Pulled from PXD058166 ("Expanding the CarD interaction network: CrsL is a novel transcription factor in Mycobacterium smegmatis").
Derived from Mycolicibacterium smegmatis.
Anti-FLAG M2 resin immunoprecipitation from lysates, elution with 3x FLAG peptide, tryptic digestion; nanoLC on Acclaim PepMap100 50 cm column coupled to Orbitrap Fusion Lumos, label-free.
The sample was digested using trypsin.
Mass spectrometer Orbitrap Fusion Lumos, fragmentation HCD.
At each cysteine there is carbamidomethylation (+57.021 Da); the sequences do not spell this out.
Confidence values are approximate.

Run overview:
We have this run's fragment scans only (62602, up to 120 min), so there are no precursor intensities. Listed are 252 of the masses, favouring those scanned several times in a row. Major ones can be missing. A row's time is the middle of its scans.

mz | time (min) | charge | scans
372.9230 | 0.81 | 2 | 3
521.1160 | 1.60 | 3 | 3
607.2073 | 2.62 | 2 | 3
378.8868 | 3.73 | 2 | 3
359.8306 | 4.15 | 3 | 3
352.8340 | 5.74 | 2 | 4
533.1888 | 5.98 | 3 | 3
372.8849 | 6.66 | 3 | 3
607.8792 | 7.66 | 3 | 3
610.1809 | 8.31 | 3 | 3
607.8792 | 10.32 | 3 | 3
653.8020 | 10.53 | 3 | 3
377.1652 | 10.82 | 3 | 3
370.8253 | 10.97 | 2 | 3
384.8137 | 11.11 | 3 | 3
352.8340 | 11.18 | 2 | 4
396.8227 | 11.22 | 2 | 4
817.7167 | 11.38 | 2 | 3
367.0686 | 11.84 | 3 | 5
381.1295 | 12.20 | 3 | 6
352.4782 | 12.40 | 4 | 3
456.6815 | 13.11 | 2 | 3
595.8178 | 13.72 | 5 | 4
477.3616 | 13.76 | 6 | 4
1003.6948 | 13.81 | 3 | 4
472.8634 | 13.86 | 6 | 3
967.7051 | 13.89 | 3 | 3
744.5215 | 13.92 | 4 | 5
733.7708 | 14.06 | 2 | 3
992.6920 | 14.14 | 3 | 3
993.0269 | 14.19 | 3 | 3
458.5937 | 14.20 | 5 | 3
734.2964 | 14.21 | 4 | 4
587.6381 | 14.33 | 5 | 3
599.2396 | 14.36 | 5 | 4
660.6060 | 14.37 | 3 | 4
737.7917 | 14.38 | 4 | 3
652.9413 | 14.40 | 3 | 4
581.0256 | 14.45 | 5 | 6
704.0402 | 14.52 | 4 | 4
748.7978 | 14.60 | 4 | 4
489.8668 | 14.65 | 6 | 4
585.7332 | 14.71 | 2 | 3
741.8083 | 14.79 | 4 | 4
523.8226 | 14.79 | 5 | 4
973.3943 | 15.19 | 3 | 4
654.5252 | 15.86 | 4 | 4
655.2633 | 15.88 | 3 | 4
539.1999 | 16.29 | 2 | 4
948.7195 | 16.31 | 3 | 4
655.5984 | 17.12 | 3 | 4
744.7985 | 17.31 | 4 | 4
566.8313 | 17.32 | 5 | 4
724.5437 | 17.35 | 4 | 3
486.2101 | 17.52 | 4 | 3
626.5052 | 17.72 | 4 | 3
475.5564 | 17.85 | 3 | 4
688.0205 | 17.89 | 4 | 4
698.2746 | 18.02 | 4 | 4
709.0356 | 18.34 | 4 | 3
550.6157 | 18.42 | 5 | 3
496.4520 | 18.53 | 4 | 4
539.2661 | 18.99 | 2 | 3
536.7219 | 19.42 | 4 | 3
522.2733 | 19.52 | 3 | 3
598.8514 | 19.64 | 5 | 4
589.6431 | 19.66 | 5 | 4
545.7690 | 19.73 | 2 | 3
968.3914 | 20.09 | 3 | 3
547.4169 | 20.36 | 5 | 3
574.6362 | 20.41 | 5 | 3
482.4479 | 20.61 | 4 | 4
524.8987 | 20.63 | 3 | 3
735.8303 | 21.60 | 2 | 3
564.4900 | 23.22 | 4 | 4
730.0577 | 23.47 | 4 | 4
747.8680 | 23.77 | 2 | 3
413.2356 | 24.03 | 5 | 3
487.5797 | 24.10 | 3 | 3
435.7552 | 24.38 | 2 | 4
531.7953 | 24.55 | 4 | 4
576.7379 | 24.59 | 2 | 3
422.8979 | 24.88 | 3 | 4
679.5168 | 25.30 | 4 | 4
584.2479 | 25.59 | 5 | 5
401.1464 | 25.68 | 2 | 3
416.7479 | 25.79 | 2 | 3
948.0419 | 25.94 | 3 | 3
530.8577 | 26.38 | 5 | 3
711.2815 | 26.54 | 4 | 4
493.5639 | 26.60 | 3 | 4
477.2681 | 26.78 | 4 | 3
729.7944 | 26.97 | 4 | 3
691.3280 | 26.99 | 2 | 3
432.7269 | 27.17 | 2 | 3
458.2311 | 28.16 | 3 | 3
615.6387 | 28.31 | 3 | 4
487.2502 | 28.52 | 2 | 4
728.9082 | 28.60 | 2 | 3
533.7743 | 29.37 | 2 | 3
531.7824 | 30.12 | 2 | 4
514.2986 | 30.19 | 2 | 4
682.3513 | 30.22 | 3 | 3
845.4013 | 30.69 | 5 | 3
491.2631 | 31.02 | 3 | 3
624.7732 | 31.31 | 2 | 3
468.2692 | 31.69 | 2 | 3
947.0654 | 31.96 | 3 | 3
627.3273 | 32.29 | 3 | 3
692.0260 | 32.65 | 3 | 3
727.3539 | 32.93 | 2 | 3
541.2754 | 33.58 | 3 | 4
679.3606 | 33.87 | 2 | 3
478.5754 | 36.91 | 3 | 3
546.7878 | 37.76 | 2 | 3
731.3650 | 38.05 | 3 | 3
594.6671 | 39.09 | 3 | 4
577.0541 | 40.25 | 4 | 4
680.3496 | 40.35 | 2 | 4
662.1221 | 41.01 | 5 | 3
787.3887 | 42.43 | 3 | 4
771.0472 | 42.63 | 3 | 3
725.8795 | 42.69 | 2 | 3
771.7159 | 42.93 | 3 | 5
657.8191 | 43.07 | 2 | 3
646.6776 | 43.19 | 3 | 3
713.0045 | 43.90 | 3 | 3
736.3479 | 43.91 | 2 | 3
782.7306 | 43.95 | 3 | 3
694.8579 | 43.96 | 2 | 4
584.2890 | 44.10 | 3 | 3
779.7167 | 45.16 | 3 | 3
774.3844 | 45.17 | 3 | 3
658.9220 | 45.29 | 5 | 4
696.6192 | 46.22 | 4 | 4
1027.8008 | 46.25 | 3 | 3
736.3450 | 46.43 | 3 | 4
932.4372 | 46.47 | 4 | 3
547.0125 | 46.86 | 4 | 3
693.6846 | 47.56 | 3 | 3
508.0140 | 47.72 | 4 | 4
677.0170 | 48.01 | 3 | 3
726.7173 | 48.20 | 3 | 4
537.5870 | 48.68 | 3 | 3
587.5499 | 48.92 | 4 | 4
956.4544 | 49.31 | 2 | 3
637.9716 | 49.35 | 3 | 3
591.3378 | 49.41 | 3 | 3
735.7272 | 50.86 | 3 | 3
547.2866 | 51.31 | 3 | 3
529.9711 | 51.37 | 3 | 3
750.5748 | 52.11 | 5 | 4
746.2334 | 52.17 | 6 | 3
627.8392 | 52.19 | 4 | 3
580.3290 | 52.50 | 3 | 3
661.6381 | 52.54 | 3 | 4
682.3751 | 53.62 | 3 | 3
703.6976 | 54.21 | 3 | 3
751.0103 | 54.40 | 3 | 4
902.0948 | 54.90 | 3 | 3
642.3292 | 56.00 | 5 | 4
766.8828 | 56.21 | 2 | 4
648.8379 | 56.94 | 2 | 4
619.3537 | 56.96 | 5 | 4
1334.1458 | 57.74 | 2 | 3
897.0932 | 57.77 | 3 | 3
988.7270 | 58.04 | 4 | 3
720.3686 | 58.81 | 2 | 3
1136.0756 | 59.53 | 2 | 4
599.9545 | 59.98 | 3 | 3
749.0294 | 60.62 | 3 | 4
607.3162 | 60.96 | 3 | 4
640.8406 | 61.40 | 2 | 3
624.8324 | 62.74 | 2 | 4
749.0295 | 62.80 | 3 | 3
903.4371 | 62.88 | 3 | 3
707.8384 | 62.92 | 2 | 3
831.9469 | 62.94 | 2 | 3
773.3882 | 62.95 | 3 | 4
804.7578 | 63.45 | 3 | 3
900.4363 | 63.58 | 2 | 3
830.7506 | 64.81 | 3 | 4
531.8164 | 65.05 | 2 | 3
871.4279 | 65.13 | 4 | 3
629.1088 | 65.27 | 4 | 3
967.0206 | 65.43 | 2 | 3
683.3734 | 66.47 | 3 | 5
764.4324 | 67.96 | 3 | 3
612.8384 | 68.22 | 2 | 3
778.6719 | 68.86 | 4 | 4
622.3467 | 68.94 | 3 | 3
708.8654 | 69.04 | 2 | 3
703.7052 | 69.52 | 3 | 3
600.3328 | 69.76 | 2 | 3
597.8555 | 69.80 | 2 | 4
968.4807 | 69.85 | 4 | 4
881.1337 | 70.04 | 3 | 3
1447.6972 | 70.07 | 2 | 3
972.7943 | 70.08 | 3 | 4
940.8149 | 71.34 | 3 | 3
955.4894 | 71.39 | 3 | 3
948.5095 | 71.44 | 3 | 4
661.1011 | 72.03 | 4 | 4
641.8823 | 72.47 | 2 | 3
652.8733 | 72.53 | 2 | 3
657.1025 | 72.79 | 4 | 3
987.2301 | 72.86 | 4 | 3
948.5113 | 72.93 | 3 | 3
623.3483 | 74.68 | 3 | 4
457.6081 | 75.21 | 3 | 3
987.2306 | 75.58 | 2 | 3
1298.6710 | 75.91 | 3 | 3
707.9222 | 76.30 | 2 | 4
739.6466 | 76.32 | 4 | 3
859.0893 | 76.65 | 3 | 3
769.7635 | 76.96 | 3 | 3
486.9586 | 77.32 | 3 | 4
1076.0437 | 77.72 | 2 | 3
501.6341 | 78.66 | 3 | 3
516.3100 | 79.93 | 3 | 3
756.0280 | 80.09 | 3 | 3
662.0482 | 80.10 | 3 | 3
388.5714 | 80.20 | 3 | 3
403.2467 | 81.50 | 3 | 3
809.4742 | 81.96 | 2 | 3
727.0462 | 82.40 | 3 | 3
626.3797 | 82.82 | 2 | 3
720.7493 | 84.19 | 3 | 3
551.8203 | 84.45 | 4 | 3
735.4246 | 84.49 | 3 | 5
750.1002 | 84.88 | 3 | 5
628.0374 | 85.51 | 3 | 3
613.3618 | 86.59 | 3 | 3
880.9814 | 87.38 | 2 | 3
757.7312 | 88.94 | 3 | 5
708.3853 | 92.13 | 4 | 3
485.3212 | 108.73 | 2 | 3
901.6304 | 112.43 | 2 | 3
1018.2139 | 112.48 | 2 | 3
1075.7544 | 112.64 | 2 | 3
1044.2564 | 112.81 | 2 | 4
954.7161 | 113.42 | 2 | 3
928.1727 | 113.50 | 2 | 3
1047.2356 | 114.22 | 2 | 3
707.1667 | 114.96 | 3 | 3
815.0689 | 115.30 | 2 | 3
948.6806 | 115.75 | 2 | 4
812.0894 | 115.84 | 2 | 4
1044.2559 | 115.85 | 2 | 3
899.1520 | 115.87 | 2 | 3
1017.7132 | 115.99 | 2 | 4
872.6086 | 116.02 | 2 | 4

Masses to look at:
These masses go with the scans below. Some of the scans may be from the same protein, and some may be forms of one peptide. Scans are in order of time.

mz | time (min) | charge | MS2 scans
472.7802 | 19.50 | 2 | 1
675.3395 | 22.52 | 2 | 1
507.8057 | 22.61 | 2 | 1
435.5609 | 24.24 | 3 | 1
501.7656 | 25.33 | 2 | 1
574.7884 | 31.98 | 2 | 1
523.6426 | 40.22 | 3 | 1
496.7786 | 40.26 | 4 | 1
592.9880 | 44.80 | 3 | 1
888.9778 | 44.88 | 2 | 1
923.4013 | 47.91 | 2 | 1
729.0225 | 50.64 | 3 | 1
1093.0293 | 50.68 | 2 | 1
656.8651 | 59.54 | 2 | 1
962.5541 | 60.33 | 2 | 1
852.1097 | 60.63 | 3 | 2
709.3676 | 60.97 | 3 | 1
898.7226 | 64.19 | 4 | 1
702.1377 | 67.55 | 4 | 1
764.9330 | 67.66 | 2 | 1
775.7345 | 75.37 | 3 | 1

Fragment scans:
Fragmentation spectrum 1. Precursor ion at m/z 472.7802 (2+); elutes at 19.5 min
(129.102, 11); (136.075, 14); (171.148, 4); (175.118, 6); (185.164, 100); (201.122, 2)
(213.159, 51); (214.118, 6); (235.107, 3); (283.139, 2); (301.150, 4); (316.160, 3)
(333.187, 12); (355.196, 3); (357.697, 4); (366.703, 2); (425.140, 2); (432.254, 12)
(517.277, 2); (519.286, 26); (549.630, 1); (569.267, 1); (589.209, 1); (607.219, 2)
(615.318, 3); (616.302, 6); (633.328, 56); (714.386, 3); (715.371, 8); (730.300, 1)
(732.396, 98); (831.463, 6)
Annotation: 175.118 y1, 333.187 y3, 432.254 y4, 519.286 y5, 633.328 y6, 732.396 y7, 366.703 y7²⁺, 831.463 y8, 213.159 b2, 316.160 y3-NH3, 615.318 y6-H2O, 616.302 y6-NH3, 714.386 y7-H2O, 715.371 y7-NH3, 357.697 y7-H2O²⁺, 185.164 a2, 214.118 int VN, 283.139 int VNS-H2O, 301.150 int VNS
Likeliest peptide: LVVNSVSAR
Match probability: 99%

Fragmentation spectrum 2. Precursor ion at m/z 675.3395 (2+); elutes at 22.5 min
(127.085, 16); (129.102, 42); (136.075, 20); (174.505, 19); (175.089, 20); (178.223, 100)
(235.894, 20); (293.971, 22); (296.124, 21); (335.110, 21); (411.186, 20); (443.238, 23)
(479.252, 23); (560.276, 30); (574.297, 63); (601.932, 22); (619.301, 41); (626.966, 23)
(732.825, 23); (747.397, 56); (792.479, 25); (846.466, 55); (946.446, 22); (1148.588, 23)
Annotation: 619.301 y5, 747.397 y6, 846.466 y7, 574.297 y10²⁺, 479.252 y8-H2O²⁺, 175.089 a2
Likeliest peptide: AMTAEVKDELSR
Match probability: 90%

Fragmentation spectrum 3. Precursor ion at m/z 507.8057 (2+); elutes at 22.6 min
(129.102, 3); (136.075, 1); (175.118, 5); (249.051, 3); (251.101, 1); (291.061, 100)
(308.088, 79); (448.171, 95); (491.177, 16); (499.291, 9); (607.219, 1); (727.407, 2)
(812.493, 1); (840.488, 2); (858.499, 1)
Annotation: 175.118 y1, 858.499 y8, 727.407 b7, 840.488 b8, 812.493 a8, 499.291 precursor-NH3²⁺
Likeliest peptide: RAEVASLLR
Match probability: 90%

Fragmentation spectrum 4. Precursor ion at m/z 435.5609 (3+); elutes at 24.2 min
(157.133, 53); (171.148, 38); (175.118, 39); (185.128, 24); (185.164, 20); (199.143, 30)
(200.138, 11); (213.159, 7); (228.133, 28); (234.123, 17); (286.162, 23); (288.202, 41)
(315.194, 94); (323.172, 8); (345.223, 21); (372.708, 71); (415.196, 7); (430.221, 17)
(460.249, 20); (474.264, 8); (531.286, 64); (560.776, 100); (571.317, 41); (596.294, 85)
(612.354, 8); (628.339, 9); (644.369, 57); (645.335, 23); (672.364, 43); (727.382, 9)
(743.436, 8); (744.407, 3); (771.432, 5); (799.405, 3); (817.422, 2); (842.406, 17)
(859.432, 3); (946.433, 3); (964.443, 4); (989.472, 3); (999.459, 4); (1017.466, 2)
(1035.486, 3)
Annotation: 175.118 y1, 315.194 y5²⁺, 744.407 y6, 372.708 y6²⁺, 859.432 y7, 430.221 y7²⁺, 560.776 y9²⁺, 596.294 y10²⁺, 185.128 b2, 612.354 y5-NH3, 727.382 y6-NH3, 842.406 y7-NH3, 989.472 y8-NH3, 157.133 a2, 200.138 int NL-CO, 228.133 int NL
Likeliest peptide: LANFDDANLRR
Match probability: 99%
Looks chimeric with: VVTPADLR (2+, m/z 435.76): 199.143 b2, 288.202 y2, 474.264 y4, 571.317 y5, 672.364 y6, 771.432 y7

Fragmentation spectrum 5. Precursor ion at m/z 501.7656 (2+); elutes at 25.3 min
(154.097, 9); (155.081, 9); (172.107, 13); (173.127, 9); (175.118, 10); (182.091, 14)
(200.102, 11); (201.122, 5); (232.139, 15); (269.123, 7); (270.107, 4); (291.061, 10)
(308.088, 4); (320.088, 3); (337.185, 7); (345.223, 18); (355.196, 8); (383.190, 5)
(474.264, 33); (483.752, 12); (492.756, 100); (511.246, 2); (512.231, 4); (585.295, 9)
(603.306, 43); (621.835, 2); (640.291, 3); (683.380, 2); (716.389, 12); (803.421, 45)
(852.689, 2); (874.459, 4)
Annotation: 175.118 y1, 232.139 y2, 345.223 y3, 474.264 y4, 603.306 y5, 716.389 y6, 803.421 y7, 874.459 y8, 200.102 b2, 585.295 y5-H2O, 182.091 b2-H2O, 269.123 b3-H2O, 270.107 b3-NH3, 383.190 b4-NH3, 511.246 b5-H2O, 512.231 b5-NH3, 640.291 b6-H2O, 172.107 a2, 492.756 precursor-H2O²⁺, 173.127 int SL-CO, 201.122 int SL
Likeliest peptide: QASLEELGR
Match probability: 99%

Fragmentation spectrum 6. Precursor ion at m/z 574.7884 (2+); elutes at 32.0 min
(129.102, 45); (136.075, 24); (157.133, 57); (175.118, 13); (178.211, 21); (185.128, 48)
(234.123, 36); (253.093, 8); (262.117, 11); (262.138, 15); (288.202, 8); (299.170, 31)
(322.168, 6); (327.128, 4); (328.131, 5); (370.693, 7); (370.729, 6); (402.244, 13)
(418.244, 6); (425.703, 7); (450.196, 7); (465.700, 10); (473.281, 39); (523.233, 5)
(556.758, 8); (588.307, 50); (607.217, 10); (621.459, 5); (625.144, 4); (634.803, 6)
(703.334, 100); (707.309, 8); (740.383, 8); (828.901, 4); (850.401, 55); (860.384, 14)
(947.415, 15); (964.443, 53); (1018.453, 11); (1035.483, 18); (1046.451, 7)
Compared with scan 4, the neutral mass is about 156.10 Da lighter. Recurring here: scan 4's b2 and y1. Shifted by that mass: that scan's y6 to 588.307 (y5 here), y7 to 703.334 (y6 here).
Annotation: 175.118 y1, 288.202 y2, 402.244 y3, 473.281 y4, 588.307 y5, 703.334 y6, 850.401 y7, 425.703 y7²⁺, 964.443 y8, 1035.483 y9, 185.128 b2, 299.170 b3, 947.415 y8-NH3, 1018.453 y9-NH3, 157.133 a2, 234.123 int NF-CO, 262.117 int NF
Likeliest peptide: LANFDDANLR
Match probability: 99%

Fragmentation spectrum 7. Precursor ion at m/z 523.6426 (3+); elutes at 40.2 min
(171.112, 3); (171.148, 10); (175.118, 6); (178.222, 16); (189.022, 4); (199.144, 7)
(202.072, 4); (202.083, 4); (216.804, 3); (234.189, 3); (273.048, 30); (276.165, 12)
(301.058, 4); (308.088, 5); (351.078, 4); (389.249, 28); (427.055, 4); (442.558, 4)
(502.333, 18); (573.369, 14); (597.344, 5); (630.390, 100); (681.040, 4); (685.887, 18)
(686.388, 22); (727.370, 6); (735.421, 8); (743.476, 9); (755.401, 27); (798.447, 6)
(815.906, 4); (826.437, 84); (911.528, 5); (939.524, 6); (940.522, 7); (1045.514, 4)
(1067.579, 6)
Annotation: 175.118 y1, 276.165 y2, 389.249 y3, 502.333 y4, 573.369 y5, 630.390 y6, 743.476 y7, 685.887 y13²⁺, 735.421 y14²⁺, 199.144 b2, 755.401 b7, 826.437 b8, 939.524 b9, 1067.579 b11, 171.148 a2, 798.447 a8, 911.528 a9, 171.112 int IG, 686.388 y13²⁺ isotope, 940.522 b9 isotope
Likeliest peptide: VVVRDGEAIGALLTR
Match probability: 99%

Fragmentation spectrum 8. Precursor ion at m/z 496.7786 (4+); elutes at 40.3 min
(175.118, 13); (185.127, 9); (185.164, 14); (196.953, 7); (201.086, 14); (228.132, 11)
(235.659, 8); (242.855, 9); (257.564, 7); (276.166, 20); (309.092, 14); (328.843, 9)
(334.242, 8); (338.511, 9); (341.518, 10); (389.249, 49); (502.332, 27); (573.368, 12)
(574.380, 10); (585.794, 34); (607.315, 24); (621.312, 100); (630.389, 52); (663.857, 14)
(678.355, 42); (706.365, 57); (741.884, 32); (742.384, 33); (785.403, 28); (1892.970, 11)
Relative to scan 7, the neutral mass is about 415.18 Da heavier. Shared peaks include that scan's y1, y2, y3, y4, y5 and y6.
Annotation: 175.118 y1, 276.166 y2, 389.249 y3, 502.332 y4, 573.368 y5, 630.389 y6, 328.843 b9³⁺, 585.794 b11²⁺, 621.312 b12²⁺, 706.365 b14²⁺, 741.884 b15²⁺, 185.127 int AI, 201.086 int EA, 742.384 b15²⁺ isotope
Likeliest peptide: GSDRVVVRDGEAIGALLTR
Match probability: 99%

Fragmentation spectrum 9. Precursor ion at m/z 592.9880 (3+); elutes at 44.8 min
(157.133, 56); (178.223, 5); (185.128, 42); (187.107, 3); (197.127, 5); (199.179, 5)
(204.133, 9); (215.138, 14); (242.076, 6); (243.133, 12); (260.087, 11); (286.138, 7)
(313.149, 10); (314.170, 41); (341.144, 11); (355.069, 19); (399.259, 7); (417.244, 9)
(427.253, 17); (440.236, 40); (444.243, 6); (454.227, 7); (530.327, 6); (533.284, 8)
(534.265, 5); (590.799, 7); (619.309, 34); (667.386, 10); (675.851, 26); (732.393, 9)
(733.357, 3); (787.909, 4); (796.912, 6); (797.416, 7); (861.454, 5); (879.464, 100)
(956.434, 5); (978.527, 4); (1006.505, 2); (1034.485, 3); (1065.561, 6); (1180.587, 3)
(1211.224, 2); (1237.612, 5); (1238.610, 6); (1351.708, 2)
Annotation: 204.133 y2, 417.244 y5, 530.327 y6, 667.386 y7, 879.464 y9, 440.236 y9²⁺, 978.527 y10, 1065.561 y11, 533.284 y11²⁺, 1180.587 y12, 590.799 y12²⁺, 1237.612 y13, 619.309 y13²⁺, 675.851 y14²⁺, 732.393 y15²⁺, 796.912 y16²⁺, 185.128 b2, 314.170 b3, 427.253 b4, 187.107 y2-NH3, 861.454 y9-H2O, 787.909 y16-H2O²⁺, 157.133 a2, 399.259 a4, 197.127 int VP, 215.138 int LE-CO, 242.076 int GDS-H2O, 243.133 int LE, 260.087 int GDS, 286.138 int LGD, 534.265 int PDHLA, 797.416 y16²⁺ isotope, 1238.610 y13 isotope
Likeliest peptide: ALEILGDSVPDHLAAAGK
Match probability: 99%

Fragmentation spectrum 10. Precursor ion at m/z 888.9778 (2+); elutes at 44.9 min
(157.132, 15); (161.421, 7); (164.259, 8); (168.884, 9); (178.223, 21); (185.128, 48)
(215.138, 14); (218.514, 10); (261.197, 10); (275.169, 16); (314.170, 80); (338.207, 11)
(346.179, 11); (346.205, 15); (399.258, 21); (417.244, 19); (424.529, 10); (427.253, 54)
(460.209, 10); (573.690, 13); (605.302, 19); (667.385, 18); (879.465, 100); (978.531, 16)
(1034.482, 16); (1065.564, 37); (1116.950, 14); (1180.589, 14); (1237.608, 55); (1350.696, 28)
Same neutral mass as scan 9, in a different charge state and at about the same time. Recurring here: scan 9's b4, y5, y7, y9, y10, y11, y12 and y13.
Annotation: 275.169 y3, 346.205 y4, 417.244 y5, 667.385 y7, 879.465 y9, 978.531 y10, 1065.564 y11, 1180.589 y12, 1237.608 y13, 1350.696 y14, 185.128 b2, 314.170 b3, 427.253 b4, 157.132 a2, 399.258 a4, 605.302 int PDHLAA
Likeliest peptide: ALEILGDSVPDHLAAAGK
Match probability: 99%

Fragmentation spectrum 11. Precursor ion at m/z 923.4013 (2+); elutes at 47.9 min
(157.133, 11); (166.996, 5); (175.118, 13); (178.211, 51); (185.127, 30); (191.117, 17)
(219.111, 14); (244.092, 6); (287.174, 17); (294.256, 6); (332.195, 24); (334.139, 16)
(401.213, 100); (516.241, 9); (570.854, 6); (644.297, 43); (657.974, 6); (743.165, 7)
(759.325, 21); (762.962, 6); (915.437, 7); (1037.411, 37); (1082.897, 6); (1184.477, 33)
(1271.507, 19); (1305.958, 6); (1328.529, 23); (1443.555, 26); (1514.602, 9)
Annotation: 175.118 y1, 401.213 y3, 516.241 y4, 644.297 y6, 759.325 y7, 1037.411 y9, 1184.477 y10, 1271.507 y11, 1328.529 y12, 1443.555 y13, 1514.602 y14, 185.127 b2, 332.195 b3, 157.133 a2, 191.117 int AF-CO, 219.111 int AF, 244.092 int ADG, 334.139 int FAD
Likeliest peptide: IAFADGSFDYDGADPER
Match probability: 99%

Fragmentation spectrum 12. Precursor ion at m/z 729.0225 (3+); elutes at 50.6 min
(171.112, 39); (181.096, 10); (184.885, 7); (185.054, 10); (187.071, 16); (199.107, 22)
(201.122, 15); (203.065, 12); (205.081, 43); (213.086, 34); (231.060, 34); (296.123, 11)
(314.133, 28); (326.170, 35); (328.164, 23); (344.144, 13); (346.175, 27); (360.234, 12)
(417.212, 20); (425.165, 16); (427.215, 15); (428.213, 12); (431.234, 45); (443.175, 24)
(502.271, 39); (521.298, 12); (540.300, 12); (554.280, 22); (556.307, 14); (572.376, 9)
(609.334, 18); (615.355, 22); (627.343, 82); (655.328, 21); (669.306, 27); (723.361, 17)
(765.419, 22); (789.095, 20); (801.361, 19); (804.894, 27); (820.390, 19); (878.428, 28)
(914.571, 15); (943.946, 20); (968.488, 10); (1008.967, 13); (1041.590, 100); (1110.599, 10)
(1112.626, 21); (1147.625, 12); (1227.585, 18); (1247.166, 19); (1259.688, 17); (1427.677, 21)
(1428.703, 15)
Annotation: 205.081 y2, 627.343 b6, 1227.585 b12, 820.390 b16²⁺, 187.071 y2-H2O, 609.334 b6-H2O
Likeliest peptide: AKQEGIPDTESAVTPDLLDDA
Match probability: 90%

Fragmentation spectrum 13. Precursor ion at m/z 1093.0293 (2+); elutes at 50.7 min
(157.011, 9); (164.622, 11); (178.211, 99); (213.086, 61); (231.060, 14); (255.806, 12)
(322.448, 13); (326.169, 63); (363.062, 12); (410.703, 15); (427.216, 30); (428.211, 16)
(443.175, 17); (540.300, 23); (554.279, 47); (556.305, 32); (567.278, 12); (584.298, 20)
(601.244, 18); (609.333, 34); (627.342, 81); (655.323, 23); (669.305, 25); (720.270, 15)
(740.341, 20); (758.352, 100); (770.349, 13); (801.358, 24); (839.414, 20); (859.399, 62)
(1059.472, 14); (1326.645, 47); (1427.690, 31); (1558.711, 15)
Annotation: 758.352 y7, 859.399 y8, 1558.711 y15, 627.342 b6, 839.414 b8, 1326.645 b13, 1427.690 b14, 740.341 y7-H2O, 609.333 b6-H2O, 213.086 int PD, 231.060 int DD, 326.169 int IPD, 427.216 int IPDT, 428.211 int QEGI, 443.175 int PDTE, 554.279 int PDLLD, 601.244 int PDTESA, 669.305 int PDLLDD
Likeliest peptide: AKQEGIPDTESAVTPDLLDDA
Match probability: 60%
Close rivals: other, 40%

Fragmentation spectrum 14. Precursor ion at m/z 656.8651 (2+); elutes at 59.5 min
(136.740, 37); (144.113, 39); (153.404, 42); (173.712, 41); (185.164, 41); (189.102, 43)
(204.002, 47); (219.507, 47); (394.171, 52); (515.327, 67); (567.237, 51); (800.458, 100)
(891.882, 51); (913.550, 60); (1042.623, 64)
Annotation: 515.327 y5, 800.458 y8, 913.550 y9
Likeliest peptide: VGQDLGDLLGLGR
Match probability: 90%

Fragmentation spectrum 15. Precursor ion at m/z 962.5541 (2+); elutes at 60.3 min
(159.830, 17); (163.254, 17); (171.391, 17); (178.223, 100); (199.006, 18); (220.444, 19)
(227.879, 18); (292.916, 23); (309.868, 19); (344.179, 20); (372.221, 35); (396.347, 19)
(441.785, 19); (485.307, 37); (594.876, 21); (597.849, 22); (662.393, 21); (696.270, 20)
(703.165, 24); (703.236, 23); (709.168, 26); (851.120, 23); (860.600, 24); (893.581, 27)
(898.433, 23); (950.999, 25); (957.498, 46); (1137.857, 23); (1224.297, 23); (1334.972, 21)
Annotation: 372.221 y4, 485.307 y5, 893.581 y9, 344.179 b3
Likeliest peptide: IETLGTSSEIPVLVLPAGK
Match probability: 60%
Close rivals: other, 40%

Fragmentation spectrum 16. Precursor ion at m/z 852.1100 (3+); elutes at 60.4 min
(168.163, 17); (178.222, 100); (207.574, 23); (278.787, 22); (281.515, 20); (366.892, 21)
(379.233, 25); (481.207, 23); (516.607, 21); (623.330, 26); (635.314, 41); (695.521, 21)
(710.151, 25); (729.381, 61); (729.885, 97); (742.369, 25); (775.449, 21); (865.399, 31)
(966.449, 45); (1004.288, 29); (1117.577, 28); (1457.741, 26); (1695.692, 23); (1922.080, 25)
Annotation: 635.314 y5, 865.399 y7, 966.449 y8, 729.381 y13²⁺, 742.369 b8, 379.233 int PPLA, 729.885 y13²⁺ isotope
Likeliest peptide: TNAEALAAINQPPLAITTEPFESR
Match probability: 60%
Close rivals: other, 40%

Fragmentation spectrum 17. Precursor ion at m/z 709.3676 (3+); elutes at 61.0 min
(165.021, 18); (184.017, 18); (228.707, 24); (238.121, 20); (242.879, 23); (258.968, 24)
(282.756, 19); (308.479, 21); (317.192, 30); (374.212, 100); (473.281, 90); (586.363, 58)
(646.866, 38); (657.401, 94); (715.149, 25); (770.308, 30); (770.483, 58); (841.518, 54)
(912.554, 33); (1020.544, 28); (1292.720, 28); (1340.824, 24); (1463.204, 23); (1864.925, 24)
Annotation: 317.192 y3, 374.212 y4, 473.281 y5, 586.363 y6, 657.401 y7, 770.483 y8, 841.518 y9, 912.554 y10, 1292.720 y14, 646.866 y14²⁺
Likeliest peptide: SSALEVSCPGPEAALALVGAAR
Match probability: 90%

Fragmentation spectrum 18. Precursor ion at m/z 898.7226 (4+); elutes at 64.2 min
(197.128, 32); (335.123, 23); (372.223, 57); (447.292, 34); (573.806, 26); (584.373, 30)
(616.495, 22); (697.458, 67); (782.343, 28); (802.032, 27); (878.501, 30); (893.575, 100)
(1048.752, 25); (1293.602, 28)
Annotation: 372.223 y4, 584.373 y6, 697.458 y7, 893.575 y9, 447.292 y9²⁺, 1293.602 b23²⁺, 197.128 int PV
Likeliest peptide: GMTPEDRTYLNFDKIETLGTSSEIPVLVLPAGK
Match probability: 60%
Close rivals: other, 40%

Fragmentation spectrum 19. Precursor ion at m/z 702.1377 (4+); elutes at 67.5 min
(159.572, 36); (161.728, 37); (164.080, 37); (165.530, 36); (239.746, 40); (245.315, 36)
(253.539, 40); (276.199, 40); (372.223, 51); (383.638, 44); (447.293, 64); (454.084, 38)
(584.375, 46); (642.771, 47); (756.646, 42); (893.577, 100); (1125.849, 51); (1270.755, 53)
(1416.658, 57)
Annotation: 372.223 y4, 584.375 y6, 893.577 y9, 447.293 y9²⁺
Likeliest peptide: TYLNFDKIETLGTSSEIPVLVLPAGK
Match probability: 60%
Close rivals: other, 40%

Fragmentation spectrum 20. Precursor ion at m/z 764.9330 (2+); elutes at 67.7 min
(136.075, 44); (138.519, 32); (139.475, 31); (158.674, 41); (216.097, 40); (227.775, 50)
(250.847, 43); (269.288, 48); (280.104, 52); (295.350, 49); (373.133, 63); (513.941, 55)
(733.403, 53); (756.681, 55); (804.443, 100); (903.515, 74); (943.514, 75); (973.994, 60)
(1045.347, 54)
Annotation: 733.403 y7, 804.443 y8, 903.515 y9
Likeliest peptide: NVLDALVADTGLTVK
Match probability: 60%
Close rivals: other, 40%

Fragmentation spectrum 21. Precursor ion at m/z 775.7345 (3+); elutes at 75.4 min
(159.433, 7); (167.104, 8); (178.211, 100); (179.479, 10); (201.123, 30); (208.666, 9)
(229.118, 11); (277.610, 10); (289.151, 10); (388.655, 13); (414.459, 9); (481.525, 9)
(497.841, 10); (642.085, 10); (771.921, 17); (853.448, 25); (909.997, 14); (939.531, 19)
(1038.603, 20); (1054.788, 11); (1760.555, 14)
Annotation: 939.531 y9, 1038.603 y10, 771.921 y15²⁺, 853.448 y16²⁺, 909.997 y17²⁺, 229.118 b2, 201.123 a2
Likeliest peptide: DIYDLYGYNAVVHVLSASGIR
Match probability: 90%

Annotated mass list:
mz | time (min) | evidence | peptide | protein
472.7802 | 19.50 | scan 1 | LVVNSVSAR | whiA
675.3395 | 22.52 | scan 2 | AMTAEVKDELSR | whiA
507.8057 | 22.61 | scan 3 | RAEVASLLR | whiA
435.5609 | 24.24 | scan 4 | LANFDDANLRR | whiA
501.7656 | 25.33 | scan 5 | QASLEELGR | whiA
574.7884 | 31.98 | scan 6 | LANFDDANLR | whiA
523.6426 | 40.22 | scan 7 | VVVRDGEAIGALLTR | whiA
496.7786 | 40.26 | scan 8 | GSDRVVVRDGEAIGALLTR | whiA
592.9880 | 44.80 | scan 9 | ALEILGDSVPDHLAAAGK | whiA
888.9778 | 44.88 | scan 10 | ALEILGDSVPDHLAAAGK | whiA
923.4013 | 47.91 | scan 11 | IAFADGSFDYDGADPER | ctaC
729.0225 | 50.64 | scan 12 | AKQEGIPDTESAVTPDLLDDA | whiA
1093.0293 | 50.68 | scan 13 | AKQEGIPDTESAVTPDLLDDA (uncertain) | whiA, if the peptide is right
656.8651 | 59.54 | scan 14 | VGQDLGDLLGLGR | Uncharacterized protein (I7GAY8)
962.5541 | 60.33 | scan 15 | IETLGTSSEIPVLVLPAGK (uncertain) | ctaC, if the peptide is right
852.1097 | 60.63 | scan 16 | TNAEALAAINQPPLAITTEPFESR (uncertain) | ctaC, if the peptide is right
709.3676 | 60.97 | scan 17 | SSALEVSCPGPEAALALVGAAR | whiA
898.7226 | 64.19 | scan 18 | GMTPEDRTYLNFDKIETLGTSSEIPVLVLPAGK (uncertain) | ctaC, if the peptide is right
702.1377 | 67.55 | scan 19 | TYLNFDKIETLGTSSEIPVLVLPAGK (uncertain) | ctaC, if the peptide is right
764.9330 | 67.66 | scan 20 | NVLDALVADTGLTVK (uncertain) | Uncharacterized protein (I7GAY8), if the peptide is right
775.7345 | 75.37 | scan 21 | DIYDLYGYNAVVHVLSASGIR | whiA

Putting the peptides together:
- Scans 1, 2, 3, 4, 5, 6, 7, 8, 9, 10, 12, 17 and 21: 12 peptides of Probable cell division protein WhiA (whiA, A0QWV9). These scans cover residues 2-31, 61-81, 146-167, 180-198, 224-234, 249-266, 273-281 and 307-327 of its 327 residues. Scan 13 may belong here too.